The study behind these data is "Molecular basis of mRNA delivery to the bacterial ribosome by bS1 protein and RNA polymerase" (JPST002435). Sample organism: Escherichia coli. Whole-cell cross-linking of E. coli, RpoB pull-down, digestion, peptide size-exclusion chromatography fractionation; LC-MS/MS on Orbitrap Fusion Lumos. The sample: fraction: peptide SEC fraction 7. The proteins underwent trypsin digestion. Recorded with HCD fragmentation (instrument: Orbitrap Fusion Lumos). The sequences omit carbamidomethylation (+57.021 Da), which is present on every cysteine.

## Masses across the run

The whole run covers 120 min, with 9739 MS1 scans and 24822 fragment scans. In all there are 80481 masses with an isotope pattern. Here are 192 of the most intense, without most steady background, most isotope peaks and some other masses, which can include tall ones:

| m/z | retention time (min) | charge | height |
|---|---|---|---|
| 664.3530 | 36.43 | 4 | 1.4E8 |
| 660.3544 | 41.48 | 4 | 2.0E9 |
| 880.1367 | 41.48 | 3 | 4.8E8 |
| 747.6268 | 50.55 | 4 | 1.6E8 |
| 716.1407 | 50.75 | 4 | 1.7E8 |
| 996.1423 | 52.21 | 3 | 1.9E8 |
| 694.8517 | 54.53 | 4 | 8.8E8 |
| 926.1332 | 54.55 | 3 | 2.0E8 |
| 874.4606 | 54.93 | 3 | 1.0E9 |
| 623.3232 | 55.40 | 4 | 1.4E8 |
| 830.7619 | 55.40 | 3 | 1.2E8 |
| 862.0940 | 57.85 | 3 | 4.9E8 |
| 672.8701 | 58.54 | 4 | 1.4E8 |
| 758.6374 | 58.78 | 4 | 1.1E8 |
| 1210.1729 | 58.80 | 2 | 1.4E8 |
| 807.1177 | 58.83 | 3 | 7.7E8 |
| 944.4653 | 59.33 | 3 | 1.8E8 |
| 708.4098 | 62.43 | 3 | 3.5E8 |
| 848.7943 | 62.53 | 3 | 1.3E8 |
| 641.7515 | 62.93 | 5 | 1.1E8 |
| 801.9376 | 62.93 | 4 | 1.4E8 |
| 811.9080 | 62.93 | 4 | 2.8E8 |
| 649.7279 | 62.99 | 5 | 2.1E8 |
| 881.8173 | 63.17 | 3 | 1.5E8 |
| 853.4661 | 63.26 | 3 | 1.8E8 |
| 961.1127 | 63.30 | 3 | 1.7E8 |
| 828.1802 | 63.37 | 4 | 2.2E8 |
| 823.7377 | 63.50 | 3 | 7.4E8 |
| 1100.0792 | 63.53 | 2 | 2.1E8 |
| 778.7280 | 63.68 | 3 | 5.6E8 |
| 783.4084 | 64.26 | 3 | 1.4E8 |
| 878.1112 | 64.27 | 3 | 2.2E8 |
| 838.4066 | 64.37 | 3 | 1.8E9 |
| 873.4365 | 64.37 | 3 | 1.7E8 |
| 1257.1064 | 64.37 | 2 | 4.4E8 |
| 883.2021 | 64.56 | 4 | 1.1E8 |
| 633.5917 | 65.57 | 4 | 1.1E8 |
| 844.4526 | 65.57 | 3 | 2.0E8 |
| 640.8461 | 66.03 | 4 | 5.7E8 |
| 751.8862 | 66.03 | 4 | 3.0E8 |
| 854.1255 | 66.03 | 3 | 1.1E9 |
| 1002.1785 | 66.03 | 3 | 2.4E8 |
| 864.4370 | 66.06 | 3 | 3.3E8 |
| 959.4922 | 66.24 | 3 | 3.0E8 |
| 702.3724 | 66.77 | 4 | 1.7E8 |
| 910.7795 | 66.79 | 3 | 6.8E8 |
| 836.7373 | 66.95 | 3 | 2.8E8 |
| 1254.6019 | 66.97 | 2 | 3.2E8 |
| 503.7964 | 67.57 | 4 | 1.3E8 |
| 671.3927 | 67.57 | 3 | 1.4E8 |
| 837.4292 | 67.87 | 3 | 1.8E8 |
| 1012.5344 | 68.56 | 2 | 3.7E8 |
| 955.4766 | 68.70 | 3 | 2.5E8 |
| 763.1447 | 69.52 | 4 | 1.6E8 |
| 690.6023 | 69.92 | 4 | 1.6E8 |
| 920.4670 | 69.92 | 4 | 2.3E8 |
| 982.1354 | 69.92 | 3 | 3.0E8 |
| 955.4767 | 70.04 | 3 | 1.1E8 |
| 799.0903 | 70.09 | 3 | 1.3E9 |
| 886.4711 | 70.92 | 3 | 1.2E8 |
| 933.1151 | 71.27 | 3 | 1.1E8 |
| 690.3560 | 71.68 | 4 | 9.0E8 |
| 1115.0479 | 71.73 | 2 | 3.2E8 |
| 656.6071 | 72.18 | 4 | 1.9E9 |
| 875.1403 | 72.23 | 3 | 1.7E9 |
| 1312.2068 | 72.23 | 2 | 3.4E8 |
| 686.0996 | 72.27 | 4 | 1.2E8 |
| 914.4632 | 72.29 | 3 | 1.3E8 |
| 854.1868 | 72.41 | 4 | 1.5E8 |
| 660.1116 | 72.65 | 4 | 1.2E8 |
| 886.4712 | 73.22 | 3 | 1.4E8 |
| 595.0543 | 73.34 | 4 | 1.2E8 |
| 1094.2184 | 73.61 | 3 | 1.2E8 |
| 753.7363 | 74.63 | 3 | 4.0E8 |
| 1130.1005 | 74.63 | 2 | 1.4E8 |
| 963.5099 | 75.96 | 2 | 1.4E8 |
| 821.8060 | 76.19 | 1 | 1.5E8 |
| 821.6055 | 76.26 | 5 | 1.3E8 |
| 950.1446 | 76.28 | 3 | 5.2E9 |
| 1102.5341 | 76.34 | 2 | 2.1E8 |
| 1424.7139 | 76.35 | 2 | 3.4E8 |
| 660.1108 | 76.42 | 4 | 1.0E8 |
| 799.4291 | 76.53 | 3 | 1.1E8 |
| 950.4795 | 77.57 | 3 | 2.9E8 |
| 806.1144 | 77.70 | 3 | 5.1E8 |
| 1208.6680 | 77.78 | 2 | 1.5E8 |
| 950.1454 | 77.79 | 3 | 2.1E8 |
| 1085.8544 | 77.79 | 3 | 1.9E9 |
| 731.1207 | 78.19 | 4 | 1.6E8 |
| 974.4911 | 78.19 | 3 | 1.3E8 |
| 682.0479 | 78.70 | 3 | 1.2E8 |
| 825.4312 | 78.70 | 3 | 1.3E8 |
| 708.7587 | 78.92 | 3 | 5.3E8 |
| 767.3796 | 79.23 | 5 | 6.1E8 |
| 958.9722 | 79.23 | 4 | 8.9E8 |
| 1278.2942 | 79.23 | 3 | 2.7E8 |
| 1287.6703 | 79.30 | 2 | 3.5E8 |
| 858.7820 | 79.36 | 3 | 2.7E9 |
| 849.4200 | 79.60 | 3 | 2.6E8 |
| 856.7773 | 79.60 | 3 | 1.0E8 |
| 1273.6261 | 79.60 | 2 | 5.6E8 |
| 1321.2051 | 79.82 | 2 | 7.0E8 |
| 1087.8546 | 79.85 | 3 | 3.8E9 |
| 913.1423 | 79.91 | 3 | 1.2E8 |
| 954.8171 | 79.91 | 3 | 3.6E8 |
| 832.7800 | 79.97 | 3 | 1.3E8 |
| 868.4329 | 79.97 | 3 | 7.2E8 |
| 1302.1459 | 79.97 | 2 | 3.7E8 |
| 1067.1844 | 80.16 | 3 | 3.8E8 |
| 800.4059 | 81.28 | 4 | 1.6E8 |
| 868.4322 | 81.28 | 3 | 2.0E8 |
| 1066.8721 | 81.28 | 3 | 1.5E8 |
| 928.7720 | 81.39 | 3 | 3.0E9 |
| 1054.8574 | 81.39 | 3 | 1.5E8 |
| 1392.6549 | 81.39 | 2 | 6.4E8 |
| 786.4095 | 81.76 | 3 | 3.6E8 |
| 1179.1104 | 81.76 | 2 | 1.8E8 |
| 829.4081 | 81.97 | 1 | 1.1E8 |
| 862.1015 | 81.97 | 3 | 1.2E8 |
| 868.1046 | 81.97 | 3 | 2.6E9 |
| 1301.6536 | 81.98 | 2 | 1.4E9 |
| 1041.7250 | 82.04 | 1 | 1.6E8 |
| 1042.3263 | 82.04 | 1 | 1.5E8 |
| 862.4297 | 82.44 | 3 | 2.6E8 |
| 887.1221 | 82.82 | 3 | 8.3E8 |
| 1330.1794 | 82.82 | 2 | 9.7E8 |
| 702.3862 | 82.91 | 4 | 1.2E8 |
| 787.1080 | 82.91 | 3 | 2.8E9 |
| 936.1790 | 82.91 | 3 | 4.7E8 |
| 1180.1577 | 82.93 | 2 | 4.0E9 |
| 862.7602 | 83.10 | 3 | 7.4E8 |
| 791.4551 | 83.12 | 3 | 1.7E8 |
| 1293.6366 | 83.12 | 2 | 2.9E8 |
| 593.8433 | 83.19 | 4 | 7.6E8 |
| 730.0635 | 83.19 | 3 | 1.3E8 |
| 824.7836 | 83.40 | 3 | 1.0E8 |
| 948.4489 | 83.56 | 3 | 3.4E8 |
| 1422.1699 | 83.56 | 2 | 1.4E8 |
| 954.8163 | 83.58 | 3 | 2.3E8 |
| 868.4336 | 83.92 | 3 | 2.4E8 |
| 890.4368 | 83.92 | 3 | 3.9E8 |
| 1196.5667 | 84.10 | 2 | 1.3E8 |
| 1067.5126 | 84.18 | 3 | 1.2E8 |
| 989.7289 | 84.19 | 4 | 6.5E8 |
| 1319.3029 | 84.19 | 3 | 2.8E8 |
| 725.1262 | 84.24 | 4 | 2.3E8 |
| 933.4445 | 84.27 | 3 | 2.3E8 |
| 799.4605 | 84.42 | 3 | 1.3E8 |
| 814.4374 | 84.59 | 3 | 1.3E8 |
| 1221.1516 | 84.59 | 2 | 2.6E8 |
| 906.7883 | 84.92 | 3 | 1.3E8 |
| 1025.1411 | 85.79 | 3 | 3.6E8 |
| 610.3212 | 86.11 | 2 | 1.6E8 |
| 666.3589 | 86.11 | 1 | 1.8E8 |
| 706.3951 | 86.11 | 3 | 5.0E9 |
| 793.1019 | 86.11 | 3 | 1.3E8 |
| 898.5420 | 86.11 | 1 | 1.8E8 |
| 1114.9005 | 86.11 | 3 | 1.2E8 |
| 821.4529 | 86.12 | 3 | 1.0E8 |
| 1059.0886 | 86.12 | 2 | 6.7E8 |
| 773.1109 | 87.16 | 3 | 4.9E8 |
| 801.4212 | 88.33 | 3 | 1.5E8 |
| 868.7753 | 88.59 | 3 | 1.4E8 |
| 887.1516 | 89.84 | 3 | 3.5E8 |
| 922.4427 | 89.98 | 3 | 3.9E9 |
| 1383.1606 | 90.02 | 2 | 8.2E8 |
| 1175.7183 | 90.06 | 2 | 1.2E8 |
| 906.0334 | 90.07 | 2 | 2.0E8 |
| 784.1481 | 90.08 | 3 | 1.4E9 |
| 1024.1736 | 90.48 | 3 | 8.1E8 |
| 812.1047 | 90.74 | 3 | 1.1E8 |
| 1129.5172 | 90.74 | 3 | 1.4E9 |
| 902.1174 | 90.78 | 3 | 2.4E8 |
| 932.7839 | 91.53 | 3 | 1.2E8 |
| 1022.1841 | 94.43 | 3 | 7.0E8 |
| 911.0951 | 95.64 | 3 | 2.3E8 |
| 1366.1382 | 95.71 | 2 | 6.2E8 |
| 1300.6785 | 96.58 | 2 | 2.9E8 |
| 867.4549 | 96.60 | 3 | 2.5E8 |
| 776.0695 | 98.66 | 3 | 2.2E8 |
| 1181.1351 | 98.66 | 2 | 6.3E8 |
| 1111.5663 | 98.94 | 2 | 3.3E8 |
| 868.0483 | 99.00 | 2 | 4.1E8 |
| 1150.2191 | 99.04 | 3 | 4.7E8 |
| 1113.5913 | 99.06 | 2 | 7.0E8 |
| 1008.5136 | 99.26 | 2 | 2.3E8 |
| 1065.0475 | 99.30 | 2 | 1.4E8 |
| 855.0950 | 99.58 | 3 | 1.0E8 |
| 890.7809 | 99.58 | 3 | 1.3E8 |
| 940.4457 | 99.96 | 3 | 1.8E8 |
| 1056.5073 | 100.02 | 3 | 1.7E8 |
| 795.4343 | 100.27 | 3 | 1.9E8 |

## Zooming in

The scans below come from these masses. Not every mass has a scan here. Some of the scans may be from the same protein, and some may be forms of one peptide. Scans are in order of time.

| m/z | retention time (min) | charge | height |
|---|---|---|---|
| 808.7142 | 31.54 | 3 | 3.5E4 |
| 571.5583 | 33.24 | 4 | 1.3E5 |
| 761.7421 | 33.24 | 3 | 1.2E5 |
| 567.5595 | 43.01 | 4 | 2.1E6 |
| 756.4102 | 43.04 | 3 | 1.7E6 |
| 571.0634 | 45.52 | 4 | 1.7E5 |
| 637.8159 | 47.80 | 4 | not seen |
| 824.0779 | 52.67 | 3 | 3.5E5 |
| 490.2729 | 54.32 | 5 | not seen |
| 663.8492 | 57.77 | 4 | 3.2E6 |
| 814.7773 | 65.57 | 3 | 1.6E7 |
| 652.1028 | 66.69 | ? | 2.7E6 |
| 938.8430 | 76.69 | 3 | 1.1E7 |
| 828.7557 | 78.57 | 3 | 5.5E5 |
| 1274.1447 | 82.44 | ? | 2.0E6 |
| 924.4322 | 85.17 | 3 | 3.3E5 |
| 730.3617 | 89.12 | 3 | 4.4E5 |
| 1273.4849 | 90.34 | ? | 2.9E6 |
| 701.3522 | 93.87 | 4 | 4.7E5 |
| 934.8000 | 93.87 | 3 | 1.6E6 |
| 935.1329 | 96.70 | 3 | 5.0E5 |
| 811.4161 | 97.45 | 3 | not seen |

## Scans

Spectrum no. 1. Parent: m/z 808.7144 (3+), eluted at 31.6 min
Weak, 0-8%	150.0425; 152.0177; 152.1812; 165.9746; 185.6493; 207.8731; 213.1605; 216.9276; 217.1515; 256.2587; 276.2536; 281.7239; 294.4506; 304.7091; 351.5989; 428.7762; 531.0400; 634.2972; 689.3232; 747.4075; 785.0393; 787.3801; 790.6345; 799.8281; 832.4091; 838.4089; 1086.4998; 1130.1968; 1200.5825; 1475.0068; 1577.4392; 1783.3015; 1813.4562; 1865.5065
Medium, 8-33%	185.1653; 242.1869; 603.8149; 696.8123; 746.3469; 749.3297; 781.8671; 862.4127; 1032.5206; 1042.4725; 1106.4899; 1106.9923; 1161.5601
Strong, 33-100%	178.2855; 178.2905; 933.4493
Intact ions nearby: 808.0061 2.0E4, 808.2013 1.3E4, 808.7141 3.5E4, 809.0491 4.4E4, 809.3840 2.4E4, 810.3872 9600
Peak assignments: y5 at 634.2972; y6 +D at 749.3297; y7 +I at 862.4127; y8 +A at 933.4493; y9 +V at 1032.5206; y10 +E at 1161.5601; y19^2+ at 1106.4899; b2 +VI at 213.1605; b12^2+ at 696.8123; b13^2+ +V at 746.3469; b14^2+ +A at 781.8671; b15^2+ +I at 838.4089; a2 at 185.1653; p-64^3+ at 787.3801; y19^2+ isotope at 1106.9923
Rank 1: VIEGDKNVNM[+15.9949]M[+15.9949]EVAIDEACVR [0.90]
Protein: Phosphate-specific transport system accessory protein PhoU (phoU, P0A9K7)

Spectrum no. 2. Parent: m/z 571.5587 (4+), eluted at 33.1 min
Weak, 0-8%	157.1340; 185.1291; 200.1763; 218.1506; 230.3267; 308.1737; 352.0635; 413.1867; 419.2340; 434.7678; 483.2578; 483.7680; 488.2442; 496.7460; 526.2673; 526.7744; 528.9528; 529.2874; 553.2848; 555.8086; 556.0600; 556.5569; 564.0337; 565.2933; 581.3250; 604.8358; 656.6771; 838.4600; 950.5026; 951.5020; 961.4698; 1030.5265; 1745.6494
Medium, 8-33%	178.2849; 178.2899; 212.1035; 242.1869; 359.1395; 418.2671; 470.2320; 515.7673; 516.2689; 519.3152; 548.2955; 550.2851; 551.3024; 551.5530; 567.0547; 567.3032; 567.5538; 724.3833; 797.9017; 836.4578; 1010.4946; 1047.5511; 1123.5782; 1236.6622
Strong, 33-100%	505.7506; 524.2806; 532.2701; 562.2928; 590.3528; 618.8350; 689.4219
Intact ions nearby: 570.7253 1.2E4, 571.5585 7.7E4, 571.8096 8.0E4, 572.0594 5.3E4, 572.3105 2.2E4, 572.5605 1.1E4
Peak assignments: y2 +AK at 218.1506; y4 +SL at 418.2671; y5 +T at 519.3152; y6 +A at 590.3528; y7 +V at 689.4219; y8 +M[+15.9949] at 836.4578; y9 +N at 950.5026; y10 +P at 1047.5511; y10^2+ at 524.2806; b3 +AHV at 308.1737; b9^2+ at 470.2320; b10 +A at 1010.4946; b10^2+ at 505.7506; b11 +L at 1123.5782; b11^2+ at 562.2928; b12 +L at 1236.6622; b12^2+ at 618.8350; b14^2+ +PN at 724.3833; b14^3+ at 483.2578; b15^2+ +M[+15.9949] at 797.9017; b15^3+ at 532.2701; b16^3+ +V at 565.2933; y10-17 at 1030.5265; y10-17^2+ at 515.7673; b10-18^2+ at 496.7460; b11-18^2+ at 553.2848; p-18^4+ at 567.0547; p-17^4+ at 567.3032; internal-AL-28 at 157.1340; internal-AL at 185.1291; internal-PN at 212.1035; internal-PNM[+15.9949] at 359.1395; p-17^4+ isotope at 567.5538; y9 isotope at 951.5020
Rank 1: AHVKGESTEALLPNM[+15.9949]VATSLAK [0.99]
Protein: Glycine--tRNA ligase beta subunit (glyS, P00961)

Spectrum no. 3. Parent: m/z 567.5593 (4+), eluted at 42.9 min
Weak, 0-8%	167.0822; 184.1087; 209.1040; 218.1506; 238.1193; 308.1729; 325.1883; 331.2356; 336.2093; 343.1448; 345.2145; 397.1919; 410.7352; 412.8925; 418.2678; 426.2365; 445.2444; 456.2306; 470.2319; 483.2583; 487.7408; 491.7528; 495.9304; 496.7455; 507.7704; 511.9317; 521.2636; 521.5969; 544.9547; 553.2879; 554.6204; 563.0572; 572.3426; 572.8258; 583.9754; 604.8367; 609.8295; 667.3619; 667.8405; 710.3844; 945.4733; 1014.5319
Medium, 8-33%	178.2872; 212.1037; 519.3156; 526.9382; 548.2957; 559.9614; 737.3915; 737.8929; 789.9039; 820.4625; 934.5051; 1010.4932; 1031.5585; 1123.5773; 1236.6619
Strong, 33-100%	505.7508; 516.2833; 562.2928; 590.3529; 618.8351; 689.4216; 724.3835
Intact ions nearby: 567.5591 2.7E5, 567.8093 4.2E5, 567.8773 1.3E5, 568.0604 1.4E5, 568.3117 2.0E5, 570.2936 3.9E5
Against scan 2, this peptide measures about 16.00 Da lighter. The peaks in common include scan 2's b12^2+, b14^2+, b14^3+, y2, y4, y5, y6 and y7. Shifted by that mass, divided by the ion's charge: that scan's b15^2+ to 789.9039, b15^3+ to 526.9382, b16^3+ to 559.9614, y8 to 820.4625, y9 to 934.5051.
Peak assignments: y2 +AK at 218.1506; y3 +L at 331.2356; y4 +S at 418.2678; y5 +T at 519.3156; y6 +A at 590.3529; y7 +V at 689.4216; y7^2+ at 345.2145; y8 +M at 820.4625; y8^2+ at 410.7352; y9 +N at 934.5051; y10 +P at 1031.5585; y10^2+ at 516.2833; y11^2+ +L at 572.8258; b2 +AH at 209.1040; b3 +V at 308.1729; b9^2+ at 470.2319; b10 +A at 1010.4932; b10^2+ at 505.7508; b11 +L at 1123.5773; b11^2+ at 562.2928; b12 +L at 1236.6619; b12^2+ at 618.8351; b12^3+ at 412.8925; b13^2+ +P at 667.3619; b13^3+ at 445.2444; b14^2+ +N at 724.3835; b14^3+ at 483.2583; b15^2+ +M at 789.9039; b15^3+ at 526.9382; b16^3+ +V at 559.9614; y6-18 at 572.3426; y7-18^2+ at 336.2093; y10-17 at 1014.5319; y10-17^2+ at 507.7704; b10-18^2+ at 496.7455; b11-18^2+ at 553.2879; b12-18^2+ at 609.8295; p-18^4+ at 563.0572; internal-PN-28 at 184.1087; internal-PN at 212.1037; internal-LPN at 325.1883; internal-PNM at 343.1448; internal-LPNM at 456.2306
Rank 1: AHVKGESTEALLPNMVATSLAK [0.99]
Protein: Glycine--tRNA ligase beta subunit (glyS, P00961)

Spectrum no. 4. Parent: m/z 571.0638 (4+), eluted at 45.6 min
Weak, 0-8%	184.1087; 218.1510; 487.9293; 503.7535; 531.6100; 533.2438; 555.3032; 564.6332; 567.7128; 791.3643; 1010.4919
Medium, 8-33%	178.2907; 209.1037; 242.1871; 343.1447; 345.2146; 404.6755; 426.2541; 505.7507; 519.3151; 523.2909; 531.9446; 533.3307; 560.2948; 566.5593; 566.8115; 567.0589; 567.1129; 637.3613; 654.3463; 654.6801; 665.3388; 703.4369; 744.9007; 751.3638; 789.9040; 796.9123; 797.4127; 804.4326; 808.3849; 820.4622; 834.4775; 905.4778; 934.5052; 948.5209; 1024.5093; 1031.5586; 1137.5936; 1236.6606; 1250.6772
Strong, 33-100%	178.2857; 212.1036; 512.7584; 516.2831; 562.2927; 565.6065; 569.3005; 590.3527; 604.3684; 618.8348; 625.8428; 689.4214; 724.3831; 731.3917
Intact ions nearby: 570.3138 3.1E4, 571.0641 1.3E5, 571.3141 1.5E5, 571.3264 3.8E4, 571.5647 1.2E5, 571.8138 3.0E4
Peak assignments: y2 +AK at 218.1510; y5 +TSL at 519.3151; y6 +A at 590.3527; y7 +V at 689.4214; y7^2+ at 345.2146; y8 +M at 820.4622; y9 +N at 934.5052; y10 +P at 1031.5586; y10^2+ at 516.2831; b2 +AH at 209.1037; b10 at 1024.5093; b10^2+ at 512.7584; b11 +L at 1137.5936; b11^2+ at 569.3005; b12 +L at 1250.6772; b12^2+ at 625.8428; b14^2+ +PN at 731.3917; b14^3+ at 487.9293; b15^2+ +M at 796.9123; b15^3+ at 531.6100; b16^3+ +V at 564.6332; b10-18^2+ at 503.7535; b11-18^2+ at 560.2948; p-18^4+ at 566.5593; p-17^4+ at 566.8115; internal-PN-28 at 184.1087; internal-PN at 212.1036; internal-PNM at 343.1447; b15^3+ isotope at 531.9446; p-17^4+ isotope at 567.0589; b15^2+ isotope at 797.4127
Rank 1: AHVKGE[+14.0157]STEALLPNMVATSLAK [0.20]; else AHVKGESTE[+14.0157]ALLPNMVATSLAK [0.20]
Protein: Glycine--tRNA ligase beta subunit (glyS, P00961), if the peptide is right

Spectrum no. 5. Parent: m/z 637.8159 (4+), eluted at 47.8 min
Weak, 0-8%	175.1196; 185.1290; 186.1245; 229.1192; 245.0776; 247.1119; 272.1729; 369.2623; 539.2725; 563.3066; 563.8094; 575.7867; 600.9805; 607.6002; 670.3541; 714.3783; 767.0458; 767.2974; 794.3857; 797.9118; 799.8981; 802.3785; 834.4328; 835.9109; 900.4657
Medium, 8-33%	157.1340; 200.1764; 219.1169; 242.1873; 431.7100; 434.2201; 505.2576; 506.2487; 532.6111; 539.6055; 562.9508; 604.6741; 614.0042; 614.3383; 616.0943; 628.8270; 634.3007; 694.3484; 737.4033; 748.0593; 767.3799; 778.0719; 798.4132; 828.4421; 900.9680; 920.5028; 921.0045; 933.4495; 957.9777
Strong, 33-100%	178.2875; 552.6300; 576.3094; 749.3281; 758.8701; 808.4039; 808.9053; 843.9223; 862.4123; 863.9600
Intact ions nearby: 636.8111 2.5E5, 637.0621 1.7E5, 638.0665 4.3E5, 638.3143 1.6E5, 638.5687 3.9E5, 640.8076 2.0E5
Against scan 1, this peptide measures about 124.11 Da heavier. Shared peaks include scan 1's y5, y6, y7 and y8. Moved by the same mass, divided by the ion's charge: that scan's b12^2+ to 758.8701 (b13^2+ here), b13^2+ to 808.4039 (b14^2+ here), b14^2+ to 843.9223 (b15^2+ here), b15^2+ to 900.4657 (b16^2+ here).
Peak assignments: y1 +R at 175.1196; y3 +CV at 434.2201; y4 +A at 505.2576; y5 +E at 634.3007; y6 +D at 749.3281; y7 +I at 862.4123; y7^2+ at 431.7100; y8 +A at 933.4495; b3 +RVI at 369.2623; b6 +EGD at 670.3541; b10^2+ at 563.3066; b11^2+ +M at 628.8270; b12^2+ +M at 694.3484; b13^2+ +E at 758.8701; b13^3+ at 506.2487; b14^2+ +V at 808.4039; b14^3+ at 539.2725; b15^2+ +A at 843.9223; b15^3+ at 562.9508; b16^2+ +I at 900.4657; b17^2+ +D at 957.9777; b14-17^2+ at 799.8981; internal-AI-28 at 157.1340; internal-AI at 185.1290; internal-EV at 229.1192; internal-DE at 245.0776; b14^3+ isotope at 539.6055; b10^2+ isotope at 563.8094; b14^2+ isotope at 808.9053; b16^2+ isotope at 900.9680
Rank 1: RVIEGDKNVNMMEVAIDEACVR [0.99]
Protein: Phosphate-specific transport system accessory protein PhoU (phoU, P0A9K7)

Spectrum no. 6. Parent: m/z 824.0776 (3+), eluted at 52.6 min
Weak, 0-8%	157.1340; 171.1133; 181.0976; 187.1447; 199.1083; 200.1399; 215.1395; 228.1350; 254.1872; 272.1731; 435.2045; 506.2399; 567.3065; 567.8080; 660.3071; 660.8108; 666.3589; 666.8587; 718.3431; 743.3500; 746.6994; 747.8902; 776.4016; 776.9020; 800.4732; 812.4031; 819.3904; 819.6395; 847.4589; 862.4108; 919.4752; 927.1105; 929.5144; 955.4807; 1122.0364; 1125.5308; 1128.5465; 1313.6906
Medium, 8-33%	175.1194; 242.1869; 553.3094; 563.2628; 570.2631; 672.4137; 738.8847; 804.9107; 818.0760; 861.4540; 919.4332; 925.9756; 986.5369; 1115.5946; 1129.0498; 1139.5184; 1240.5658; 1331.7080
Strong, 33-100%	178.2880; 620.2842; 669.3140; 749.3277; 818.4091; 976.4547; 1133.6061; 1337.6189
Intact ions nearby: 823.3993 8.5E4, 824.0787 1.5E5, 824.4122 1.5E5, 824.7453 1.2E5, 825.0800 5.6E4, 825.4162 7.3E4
Peak assignments: y1 +R at 175.1194; y8 at 976.4547; y9 +Y at 1139.5184; y9^2+ at 570.2631; y10 +T at 1240.5658; y6-17 at 743.3500
Rank 1: E[+14.0157]EIFGPVMSILTYESEDEVIR [0.20]; else EE[+14.0157]IFGPVMSILTYESEDEVIR [0.20]
Protein: Betaine aldehyde dehydrogenase (betB, Q7AH91), if the peptide is right

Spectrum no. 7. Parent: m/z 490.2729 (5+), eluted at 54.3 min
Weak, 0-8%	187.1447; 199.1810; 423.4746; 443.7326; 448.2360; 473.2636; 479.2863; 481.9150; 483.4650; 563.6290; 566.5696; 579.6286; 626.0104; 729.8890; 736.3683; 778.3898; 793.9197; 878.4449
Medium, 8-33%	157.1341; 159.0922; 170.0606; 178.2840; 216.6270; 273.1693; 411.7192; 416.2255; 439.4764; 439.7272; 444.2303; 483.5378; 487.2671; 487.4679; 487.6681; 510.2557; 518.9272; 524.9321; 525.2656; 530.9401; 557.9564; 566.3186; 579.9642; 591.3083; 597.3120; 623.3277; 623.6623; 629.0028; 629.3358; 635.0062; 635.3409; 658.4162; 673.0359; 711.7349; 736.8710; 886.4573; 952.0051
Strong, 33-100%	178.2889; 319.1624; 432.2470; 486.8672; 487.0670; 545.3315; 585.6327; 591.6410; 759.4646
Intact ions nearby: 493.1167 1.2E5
Peak assignments: y3 +GDK at 319.1624; y4 +L at 432.2470; y4^2+ at 216.6270; y5 +L at 545.3315; y5^2+ at 273.1693; y6 +L at 658.4162; y7 +T at 759.4646; y19^3+ at 711.7349; b15^3+ at 563.6290; b16^3+ +T at 597.3120; b17^2+ +L at 952.0051; b17^3+ at 635.0062; b13-17^2+ at 736.3683; b16-18^2+ at 886.4573; p-17^5+ at 486.8672; Imm-W at 159.0922; p-17^5+ isotope at 487.0670; p-17^5+ 2nd isotope at 487.2671; p-17^5+ 3rd isotope at 487.4679; b17^3+ isotope at 635.3409; b13-17^2+ isotope at 736.8710
Rank 1: WGASDVHFVRPVHTVTLLLGDK [0.90]
Protein: Glycine--tRNA ligase beta subunit (glyS, P00961)

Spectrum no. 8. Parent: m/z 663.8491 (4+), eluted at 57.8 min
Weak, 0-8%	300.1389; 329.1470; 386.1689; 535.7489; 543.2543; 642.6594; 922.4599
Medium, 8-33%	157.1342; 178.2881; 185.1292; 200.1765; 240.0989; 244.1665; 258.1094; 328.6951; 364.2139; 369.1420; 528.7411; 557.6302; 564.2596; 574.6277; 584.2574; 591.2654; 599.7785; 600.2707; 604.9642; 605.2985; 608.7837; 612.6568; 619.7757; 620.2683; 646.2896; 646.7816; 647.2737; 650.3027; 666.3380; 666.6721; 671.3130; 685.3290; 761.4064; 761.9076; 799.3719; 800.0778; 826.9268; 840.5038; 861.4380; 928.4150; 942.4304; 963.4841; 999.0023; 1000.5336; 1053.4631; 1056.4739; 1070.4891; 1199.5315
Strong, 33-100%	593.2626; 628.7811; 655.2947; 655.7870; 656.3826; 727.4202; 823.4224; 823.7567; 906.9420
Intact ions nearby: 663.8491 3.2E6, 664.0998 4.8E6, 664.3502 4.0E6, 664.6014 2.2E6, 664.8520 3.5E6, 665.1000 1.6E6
Peak assignments: y2 +PK at 244.1665; y6 at 656.3826; y6^2+ at 328.6951; y7 +A at 727.4202; y7^2+ at 364.2139; y8 +I at 840.5038; y9 +C at 1000.5336; y23^3+ at 823.4224; b2 +AL at 185.1292; b9 at 922.4599; b15^2+ at 761.4064; b16^2+ +M at 826.9268; b17^2+ +C at 906.9420; b17^3+ at 604.9642; b18^2+ +I at 963.4841; b18^3+ at 642.6594; b19^2+ +A at 999.0023; b19^3+ at 666.3380; a2 at 157.1342; internal-PAM at 300.1389; b17^3+ isotope at 605.2985; b19^3+ isotope at 666.6721; b15^2+ isotope at 761.9076; y23^3+ isotope at 823.7567
Rank 1: ALAQAMHQAGKPLGFMCIAPAMLPK [0.90]
Protein: Glyoxalase ElbB (elbB, P0ABU5)

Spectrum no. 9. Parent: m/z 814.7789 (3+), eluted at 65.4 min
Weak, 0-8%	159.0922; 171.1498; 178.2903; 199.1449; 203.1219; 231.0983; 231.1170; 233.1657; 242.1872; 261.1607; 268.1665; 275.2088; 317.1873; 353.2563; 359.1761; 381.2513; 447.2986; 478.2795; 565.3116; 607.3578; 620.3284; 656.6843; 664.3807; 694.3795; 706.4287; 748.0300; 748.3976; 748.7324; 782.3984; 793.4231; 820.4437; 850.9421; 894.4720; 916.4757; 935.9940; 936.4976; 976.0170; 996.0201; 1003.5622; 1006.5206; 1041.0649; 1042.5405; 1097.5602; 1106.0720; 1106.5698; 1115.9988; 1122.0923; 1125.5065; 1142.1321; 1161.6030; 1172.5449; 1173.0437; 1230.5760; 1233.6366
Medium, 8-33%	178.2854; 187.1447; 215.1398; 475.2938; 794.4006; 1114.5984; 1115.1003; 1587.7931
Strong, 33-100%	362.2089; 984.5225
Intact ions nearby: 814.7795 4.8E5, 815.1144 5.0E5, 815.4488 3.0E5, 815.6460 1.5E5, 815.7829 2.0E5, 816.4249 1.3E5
Peak assignments: y2 +KK at 275.2088; y5 +TED at 620.3284; y7 +TV at 820.4437; y11 at 1233.6366; y14 +PQE at 1587.7931; y14^2+ at 794.4006; y15^2+ +L at 850.9421; y17^2+ +GL at 935.9940; y18^2+ +P at 984.5225; y19^2+ +I at 1041.0649; y19^3+ at 694.3795; y20^2+ +F at 1114.5984; b2 +TL at 215.1398; b3 +F at 362.2089; b4 +I at 475.2938; y18-17^2+ at 976.0170; a2 at 187.1447; a4 at 447.2986; internal-TE at 231.0983; internal-LF-28 at 233.1657; internal-LF at 261.1607; internal-IPG at 268.1665; internal-IPGL at 381.2513; y17^2+ isotope at 936.4976; y20^2+ isotope at 1115.1003
Rank 1: TLFIPGLLPQENAEVTVTEDKK [0.90]
Protein: 23S rRNA (uracil(1939)-C(5))-methyltransferase RlmD (rlmD, Q8XED8)

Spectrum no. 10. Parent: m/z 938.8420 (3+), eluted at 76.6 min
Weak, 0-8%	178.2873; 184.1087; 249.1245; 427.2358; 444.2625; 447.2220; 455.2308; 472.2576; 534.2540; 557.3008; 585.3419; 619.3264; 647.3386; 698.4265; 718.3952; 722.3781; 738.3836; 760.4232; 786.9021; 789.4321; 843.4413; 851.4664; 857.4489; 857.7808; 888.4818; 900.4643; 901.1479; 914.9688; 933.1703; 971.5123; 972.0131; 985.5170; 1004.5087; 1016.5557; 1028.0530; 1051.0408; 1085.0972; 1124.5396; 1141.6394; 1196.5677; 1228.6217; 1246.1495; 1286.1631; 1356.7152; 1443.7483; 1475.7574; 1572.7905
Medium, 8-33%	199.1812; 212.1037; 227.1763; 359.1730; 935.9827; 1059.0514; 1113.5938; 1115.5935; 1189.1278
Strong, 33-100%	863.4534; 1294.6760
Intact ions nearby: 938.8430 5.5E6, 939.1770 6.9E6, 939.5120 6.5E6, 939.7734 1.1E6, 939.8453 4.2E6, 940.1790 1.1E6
Peak assignments: y4 at 447.2220; y5 +S at 534.2540; y6 +I at 647.3386; y7 +I at 760.4232; y8 +Q at 888.4818; y10 +PQ at 1113.5938; y10^2+ at 557.3008; y11 +D at 1228.6217; y12 +K at 1356.7152; y13 +S at 1443.7483; y13^2+ at 722.3781; y14 +E at 1572.7905; y14^2+ at 786.9021; y15^2+ +I at 843.4413; y16^2+ +N at 900.4643; y17^2+ +A at 935.9827; y18^2+ +V at 985.5170; y19^2+ +F at 1059.0514; y20^2+ +I at 1115.5935; y21^2+ +F at 1189.1278; y22^2+ +N at 1246.1495; y23^2+ +P at 1294.6760; y23^3+ at 863.4534; y24^3+ +L at 901.1479; b2 +LL at 227.1763; b5 +PNF at 585.3419; b6 +I at 698.4265; b15^2+ at 851.4664; b18^2+ +PQQ at 1028.0530; y23-17^2+ at 1286.1631; a2 at 199.1812; p-17^3+ at 933.1703; internal-PN-28 at 184.1087; internal-PN at 212.1037; internal-PNF at 359.1730; internal-LPNF at 472.2576; internal-PNFIF at 619.3264; internal-PNFIFV at 718.3952
Rank 1: LLPNFIFVANIESKDPQQIISGNEK [0.99]
Protein: Glycine--tRNA ligase beta subunit (glyS, P00961)

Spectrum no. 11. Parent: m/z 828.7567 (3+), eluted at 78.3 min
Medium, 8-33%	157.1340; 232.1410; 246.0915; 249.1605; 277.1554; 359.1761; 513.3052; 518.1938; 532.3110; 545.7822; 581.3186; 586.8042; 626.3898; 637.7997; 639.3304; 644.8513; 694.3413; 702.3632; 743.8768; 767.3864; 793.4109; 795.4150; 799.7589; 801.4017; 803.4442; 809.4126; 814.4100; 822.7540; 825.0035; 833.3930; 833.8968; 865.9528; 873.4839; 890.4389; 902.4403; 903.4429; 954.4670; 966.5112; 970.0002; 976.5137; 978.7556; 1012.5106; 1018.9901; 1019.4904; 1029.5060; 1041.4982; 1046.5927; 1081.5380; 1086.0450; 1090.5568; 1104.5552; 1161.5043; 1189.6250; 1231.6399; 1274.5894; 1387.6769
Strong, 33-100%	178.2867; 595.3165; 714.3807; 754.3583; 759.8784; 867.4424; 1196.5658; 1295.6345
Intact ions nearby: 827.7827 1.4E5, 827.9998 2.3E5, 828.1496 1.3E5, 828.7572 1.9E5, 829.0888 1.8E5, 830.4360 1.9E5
Peak assignments: y2 +GR at 232.1410; y5 +FM[+15.9949]L at 639.3304; y6 +D at 754.3583; y7 +I at 867.4424; y8 +V at 966.5112; y9 +D at 1081.5380; y10 +D at 1196.5658; y11 +V at 1295.6345; y20^2+ at 1104.5552; b2 +LY at 277.1554; b9 at 976.5137; b10 +N at 1090.5568; b10^2+ at 545.7822; b11 +V at 1189.6250; b11^2+ at 595.3165; b12^2+ +V at 644.8513; b13^2+ +D at 702.3632; b14^2+ +D at 759.8784; b15^2+ +V at 809.4126; b16^2+ +I at 865.9528; y7-64 at 803.4442; y11-64 at 1231.6399; b11-17^2+ at 586.8042; a2 at 249.1605; p-18^3+ at 822.7540
Rank 1: LYGDKLTNANVVDDVIDFM[+15.9949]LGR [0.99]
Protein: Glycine--tRNA ligase beta subunit (glyS, P00961)

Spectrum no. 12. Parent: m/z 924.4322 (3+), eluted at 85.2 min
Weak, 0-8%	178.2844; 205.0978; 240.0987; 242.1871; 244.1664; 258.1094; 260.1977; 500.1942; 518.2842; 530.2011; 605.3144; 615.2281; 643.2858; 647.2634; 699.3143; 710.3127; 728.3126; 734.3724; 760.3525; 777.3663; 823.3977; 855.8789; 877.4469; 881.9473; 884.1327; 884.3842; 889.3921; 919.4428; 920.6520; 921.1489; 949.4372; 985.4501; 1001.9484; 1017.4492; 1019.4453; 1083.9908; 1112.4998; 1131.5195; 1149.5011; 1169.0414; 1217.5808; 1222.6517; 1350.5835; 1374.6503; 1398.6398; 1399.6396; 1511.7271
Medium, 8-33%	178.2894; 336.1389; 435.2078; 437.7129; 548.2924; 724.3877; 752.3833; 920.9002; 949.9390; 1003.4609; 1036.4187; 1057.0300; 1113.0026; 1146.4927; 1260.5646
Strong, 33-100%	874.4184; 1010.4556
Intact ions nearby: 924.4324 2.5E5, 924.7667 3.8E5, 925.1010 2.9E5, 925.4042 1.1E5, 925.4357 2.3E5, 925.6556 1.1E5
Peak assignments: y2 +IK at 260.1977; y4 +EE at 518.2842; y7 +GSD at 777.3663; y8 +P at 874.4184; y8^2+ at 437.7129; y9 +E at 1003.4609; y10 +Q at 1131.5195; y11 +E at 1260.5646; y17^2+ at 1010.4556; y18^2+ +F at 1083.9908; y19^2+ +G at 1112.4998; y20^2+ +L at 1169.0414; b2 +GF at 205.0978; b3 +M at 336.1389; b4 +V at 435.2078; b5 +L at 548.2924; b6 +G at 605.3144; b7 +F at 752.3833; b12 at 1398.6398; b13 +L at 1511.7271; y2-18 at 242.1871; y9-18 at 985.4501; y17-17^2+ at 1001.9484; b7-18 at 734.3724; a7 at 724.3877; internal-EQ-18 at 240.0987; internal-EQ at 258.1094; internal-PCNQ at 500.1942; internal-PGSDEE at 615.2281; internal-PCNQF at 647.2634; internal-PCNQFL at 760.3525; y19^2+ isotope at 1113.0026; b12 isotope at 1399.6396
Rank 1: GFMVLGFPCNQFLEQEPGSDEEIK [0.99]
Protein: Thioredoxin/glutathione peroxidase BtuE (btuE, P06610)

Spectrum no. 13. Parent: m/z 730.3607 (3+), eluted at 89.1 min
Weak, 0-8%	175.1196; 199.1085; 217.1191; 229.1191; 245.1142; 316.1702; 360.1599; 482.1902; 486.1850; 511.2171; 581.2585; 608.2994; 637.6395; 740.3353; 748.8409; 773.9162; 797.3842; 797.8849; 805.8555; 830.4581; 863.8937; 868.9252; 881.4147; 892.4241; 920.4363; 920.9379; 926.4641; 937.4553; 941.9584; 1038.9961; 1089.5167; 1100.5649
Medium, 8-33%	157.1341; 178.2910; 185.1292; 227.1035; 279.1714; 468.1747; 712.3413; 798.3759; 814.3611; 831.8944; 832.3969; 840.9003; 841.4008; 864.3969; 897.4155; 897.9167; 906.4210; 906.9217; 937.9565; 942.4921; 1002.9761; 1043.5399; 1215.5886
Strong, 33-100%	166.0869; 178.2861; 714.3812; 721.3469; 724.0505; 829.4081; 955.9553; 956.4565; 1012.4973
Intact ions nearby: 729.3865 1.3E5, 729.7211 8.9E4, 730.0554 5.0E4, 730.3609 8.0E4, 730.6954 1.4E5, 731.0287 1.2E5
Peak assignments: y1 +F at 166.0869; y2 +L at 279.1714; y16^2+ at 937.4553; y17^2+ +M at 1002.9761; b2 +LA at 185.1292; b3 +M at 316.1702; b14^2+ at 797.3842; b15^2+ +S at 840.9003; b16^2+ +M at 906.4210; b17^2+ +V at 955.9553; b18^2+ +L at 1012.4973; b15-18^2+ at 831.8944; b16-18^2+ at 897.4155; a2 at 157.1341; internal-MLD at 360.1599; b14^2+ isotope at 797.8849; b15-18^2+ isotope at 832.3969; b15^2+ isotope at 841.4008; b16-18^2+ isotope at 897.9167; b16^2+ isotope at 906.9217; y16^2+ isotope at 937.9565; b17^2+ isotope at 956.4565
Rank 1: LAMLDMFPHTGHLESMVLF [0.90]
Protein: 23S rRNA (uracil(1939)-C(5))-methyltransferase RlmD (rlmD, Q8XED8)

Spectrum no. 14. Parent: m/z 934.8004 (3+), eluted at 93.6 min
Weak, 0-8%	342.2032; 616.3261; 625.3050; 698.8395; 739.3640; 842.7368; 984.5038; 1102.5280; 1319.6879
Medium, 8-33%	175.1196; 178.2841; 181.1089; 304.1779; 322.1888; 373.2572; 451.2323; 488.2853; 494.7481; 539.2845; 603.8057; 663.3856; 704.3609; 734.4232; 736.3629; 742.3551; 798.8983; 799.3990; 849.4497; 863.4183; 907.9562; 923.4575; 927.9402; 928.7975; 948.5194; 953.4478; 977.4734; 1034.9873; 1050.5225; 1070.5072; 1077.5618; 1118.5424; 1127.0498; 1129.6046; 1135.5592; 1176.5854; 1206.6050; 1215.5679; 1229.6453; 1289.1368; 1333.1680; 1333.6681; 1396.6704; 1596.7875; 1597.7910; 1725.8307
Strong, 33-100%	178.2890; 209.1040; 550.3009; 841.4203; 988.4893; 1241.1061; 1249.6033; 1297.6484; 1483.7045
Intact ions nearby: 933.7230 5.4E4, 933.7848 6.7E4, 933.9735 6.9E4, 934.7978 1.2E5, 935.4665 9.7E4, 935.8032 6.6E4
Peak assignments: y1 +R at 175.1196; y3 +VV at 373.2572; y4 +D at 488.2853; y6 +SE at 704.3609; y7 +H at 841.4203; y8 +F at 988.4893; y8^2+ at 494.7481; y9 +F at 1135.5592; y10 +N at 1249.6033; y10^2+ at 625.3050; y11 +F at 1396.6704; y11^2+ at 698.8395; y12 +S at 1483.7045; y12^2+ at 742.3551; y13 +I at 1596.7875; y13^2+ at 798.8983; y14 +E at 1725.8307; y14^2+ at 863.4183; y15^2+ +E at 927.9402; y16^2+ +V at 977.4734; y17^2+ +D at 1034.9873; y18^2+ +A at 1070.5072; y19^2+ +L at 1127.0498; y20^2+ +V at 1176.5854; y21^2+ +E at 1241.1061; y22^2+ +I at 1297.6484; y23^2+ +A at 1333.1680; b2 +HA at 209.1040; b3 +I at 322.1888; b4 +E at 451.2323; b5 +V at 550.3009; b6 +L at 663.3856; b7 +A at 734.4232; b8 +D at 849.4497; b9 +V at 948.5194; b10 +E at 1077.5618; b10^2+ at 539.2845; b11 +E at 1206.6050; b11^2+ at 603.8057; b12 +I at 1319.6879; b16^2+ at 907.9562; b21^2+ at 1215.5679; y22-17^2+ at 1289.1368; b3-18 at 304.1779; a2 at 181.1089; p-18^3+ at 928.7975; internal-IEV at 342.2032; y13^2+ isotope at 799.3990; y23^2+ isotope at 1333.6681; y13 isotope at 1597.7910
Rank 1: HAIEVLADVEEISFNFFHSEDVVR [0.99]
Protein: PhoH-like protein (ybeZ, P0A9K5)

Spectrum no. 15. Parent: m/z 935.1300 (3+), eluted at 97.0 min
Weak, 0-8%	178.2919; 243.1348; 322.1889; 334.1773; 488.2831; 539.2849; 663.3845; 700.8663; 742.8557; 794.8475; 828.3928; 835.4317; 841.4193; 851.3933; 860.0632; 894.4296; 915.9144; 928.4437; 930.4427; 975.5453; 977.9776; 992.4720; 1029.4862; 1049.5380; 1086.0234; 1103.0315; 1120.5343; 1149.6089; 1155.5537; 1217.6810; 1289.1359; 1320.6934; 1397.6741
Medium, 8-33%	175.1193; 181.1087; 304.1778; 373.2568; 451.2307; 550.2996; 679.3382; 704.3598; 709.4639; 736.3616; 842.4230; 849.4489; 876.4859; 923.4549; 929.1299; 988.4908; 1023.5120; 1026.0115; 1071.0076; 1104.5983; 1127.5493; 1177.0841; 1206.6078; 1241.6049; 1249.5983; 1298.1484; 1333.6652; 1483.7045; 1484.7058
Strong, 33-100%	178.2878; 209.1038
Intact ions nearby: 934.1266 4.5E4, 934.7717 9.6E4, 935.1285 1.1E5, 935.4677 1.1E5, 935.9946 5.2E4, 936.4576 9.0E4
Relative to scan 14, the neutral mass is about 0.99 Da heavier. Shared peaks include that scan's b10^2+, b11, y1, y3, y4, y6, y7 and y8. Moved by the same mass, divided by the ion's charge: scan 14's y11 to 1397.6741, y12 to 1484.7058, y12^2+ to 742.8557, y15^2+ to 928.4437, y16^2+ to 977.9776.
Peak assignments: y1 +R at 175.1193; y3 +VV at 373.2568; y4 +D at 488.2831; y6 +SE at 704.3598; y7 +H at 841.4193; y8 +F at 988.4908; y11 +FN[+0.9840]F at 1397.6741; y12 +S at 1484.7058; y12^2+ at 742.8557; y15^2+ +EEI at 928.4437; y16^2+ +V at 977.9776; y18^2+ +AD at 1071.0076; y19^2+ +L at 1127.5493; y20^2+ +V at 1177.0841; y21^2+ +E at 1241.6049; y22^2+ +I at 1298.1484; y23^2+ +A at 1333.6652; b2 +HA at 209.1038; b3 +I at 322.1889; b4 +E at 451.2307; b5 +V at 550.2996; b6 +L at 663.3845; b8 +AD at 849.4489; b10^2+ +VE at 539.2849; b11 +E at 1206.6078; y22-18^2+ at 1289.1359; b3-18 at 304.1778; a2 at 181.1087; p-18^3+ at 929.1299; internal-IE at 243.1348
Rank 1: HAIEVLADVEEISFN[+0.9840]FFHSEDVVR [0.65]
Protein: PhoH-like protein (ybeZ, P0A9K5), if the peptide is right

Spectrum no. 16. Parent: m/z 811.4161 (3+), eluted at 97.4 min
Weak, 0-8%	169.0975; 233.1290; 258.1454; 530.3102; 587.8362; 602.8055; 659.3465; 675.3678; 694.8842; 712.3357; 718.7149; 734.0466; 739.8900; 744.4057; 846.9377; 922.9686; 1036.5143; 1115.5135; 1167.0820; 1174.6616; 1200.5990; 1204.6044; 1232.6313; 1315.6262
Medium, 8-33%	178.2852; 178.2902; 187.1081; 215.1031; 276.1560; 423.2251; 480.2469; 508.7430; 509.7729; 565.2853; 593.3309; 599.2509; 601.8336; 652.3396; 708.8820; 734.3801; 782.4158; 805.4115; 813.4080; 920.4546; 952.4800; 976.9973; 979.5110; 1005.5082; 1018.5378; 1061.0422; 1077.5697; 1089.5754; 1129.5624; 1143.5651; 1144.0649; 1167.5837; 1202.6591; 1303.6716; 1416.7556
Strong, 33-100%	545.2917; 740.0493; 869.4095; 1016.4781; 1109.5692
Peak assignments: y2 +EK at 276.1560; y3 +F at 423.2251; y4 +G at 480.2469; y5 +L at 593.3309; y7 +EM[+15.9949] at 869.4095; y8 +F at 1016.4781; y8^2+ at 508.7430; y9 +L at 1129.5624; y9^2+ at 565.2853; y10 +A at 1200.5990; y11 +D at 1315.6262; y15^2+ at 922.9686; y16^2+ +L at 979.5110; y17^2+ +Y at 1061.0422; y18^2+ +P at 1109.5692; y18^3+ at 740.0493; y19^2+ +D at 1167.0820; b2 +VD at 215.1031; b6 at 744.4057; b10 at 1232.6313; b11 +A at 1303.6716; b11^2+ at 652.3396; b12 +L at 1416.7556; b12^2+ at 708.8820; b13^2+ +F at 782.4158; b14^2+ +E at 846.9377; b15^2+ +M[+15.9949] at 920.4546; b16^2+ +L at 976.9973; b17^2+ +G at 1005.5082; b19^2+ +FE at 1143.5651; y2-18 at 258.1454; y8-64 at 952.4800; y18-64^2+ at 1077.5697; a2 at 187.1081; p-18^3+ at 805.4115; internal-PYLR at 530.3102; b19^2+ isotope at 1144.0649; y19^2+ isotope at 1167.5837
Rank 1: VDPYLRPLYDALFEM[+15.9949]LGFEK [0.99]
Protein: PhoH-like protein (ybeZ, P0A9K5)

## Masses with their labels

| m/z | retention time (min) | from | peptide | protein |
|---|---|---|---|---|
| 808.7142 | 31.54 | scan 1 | VIEGDKNVNM[+15.9949]M[+15.9949]EVAIDEACVR | phoU |
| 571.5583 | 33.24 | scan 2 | AHVKGESTEALLPNM[+15.9949]VATSLAK | glyS |
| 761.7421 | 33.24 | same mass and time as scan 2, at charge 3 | AHVKGESTEALLPNM[+15.9949]VATSLAK | glyS |
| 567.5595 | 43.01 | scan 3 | AHVKGESTEALLPNMVATSLAK | glyS |
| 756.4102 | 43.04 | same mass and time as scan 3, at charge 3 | AHVKGESTEALLPNMVATSLAK | glyS |
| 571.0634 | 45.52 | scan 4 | AHVKGE[+14.0157]STEALLPNMVATSLAK (only a guess) | glyS, if the peptide is right |
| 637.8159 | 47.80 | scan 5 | RVIEGDKNVNMMEVAIDEACVR | phoU |
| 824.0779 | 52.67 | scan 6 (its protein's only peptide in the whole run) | E[+14.0157]EIFGPVMSILTYESEDEVIR (only a guess) | betB, if the peptide is right (rests on one peptide) |
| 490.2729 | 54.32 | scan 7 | WGASDVHFVRPVHTVTLLLGDK | glyS |
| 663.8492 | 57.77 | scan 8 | ALAQAMHQAGKPLGFMCIAPAMLPK | elbB |
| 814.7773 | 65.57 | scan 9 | TLFIPGLLPQENAEVTVTEDKK | rlmD |
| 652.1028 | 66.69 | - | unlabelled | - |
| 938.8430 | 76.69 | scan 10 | LLPNFIFVANIESKDPQQIISGNEK | glyS |
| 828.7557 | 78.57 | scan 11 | LYGDKLTNANVVDDVIDFM[+15.9949]LGR | glyS |
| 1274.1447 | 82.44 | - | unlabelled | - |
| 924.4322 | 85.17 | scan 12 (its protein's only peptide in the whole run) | GFMVLGFPCNQFLEQEPGSDEEIK | btuE (rests on one peptide) |
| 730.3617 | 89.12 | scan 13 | LAMLDMFPHTGHLESMVLF | rlmD |
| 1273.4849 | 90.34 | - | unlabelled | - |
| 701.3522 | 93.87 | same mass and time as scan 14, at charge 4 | HAIEVLADVEEISFNFFHSEDVVR | ybeZ |
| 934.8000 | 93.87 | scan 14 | HAIEVLADVEEISFNFFHSEDVVR | ybeZ |
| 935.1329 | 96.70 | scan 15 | HAIEVLADVEEISFN[+0.9840]FFHSEDVVR (uncertain) | ybeZ, if the peptide is right |
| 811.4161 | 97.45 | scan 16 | VDPYLRPLYDALFEM[+15.9949]LGFEK | ybeZ |

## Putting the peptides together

- Scans 1 and 5: 2 peptides of Phosphate-specific transport system accessory protein PhoU (phoU, P0A9K7). These scans cover residues 53-74 of its 241 residues.
- Scans 2, 3, 7, 10 and 11: 4 peptides of Glycine--tRNA ligase beta subunit (glyS, P00961). These scans cover residues 120-141, 150-171, 297-321 and 510-531 of its 689 residues. Scan 4 may belong here too.
- Scans 9 and 13: 2 peptides of 23S rRNA (uracil(1939)-C(5))-methyltransferase RlmD (rlmD, Q8XED8). These scans cover residues 38-59 and 411-429 of its 433 residues.
- Scans 14 and 16: 2 peptides of PhoH-like protein (ybeZ, P0A9K5). These scans cover residues 192-211 and 286-309 of its 346 residues. Scan 15 may belong here too.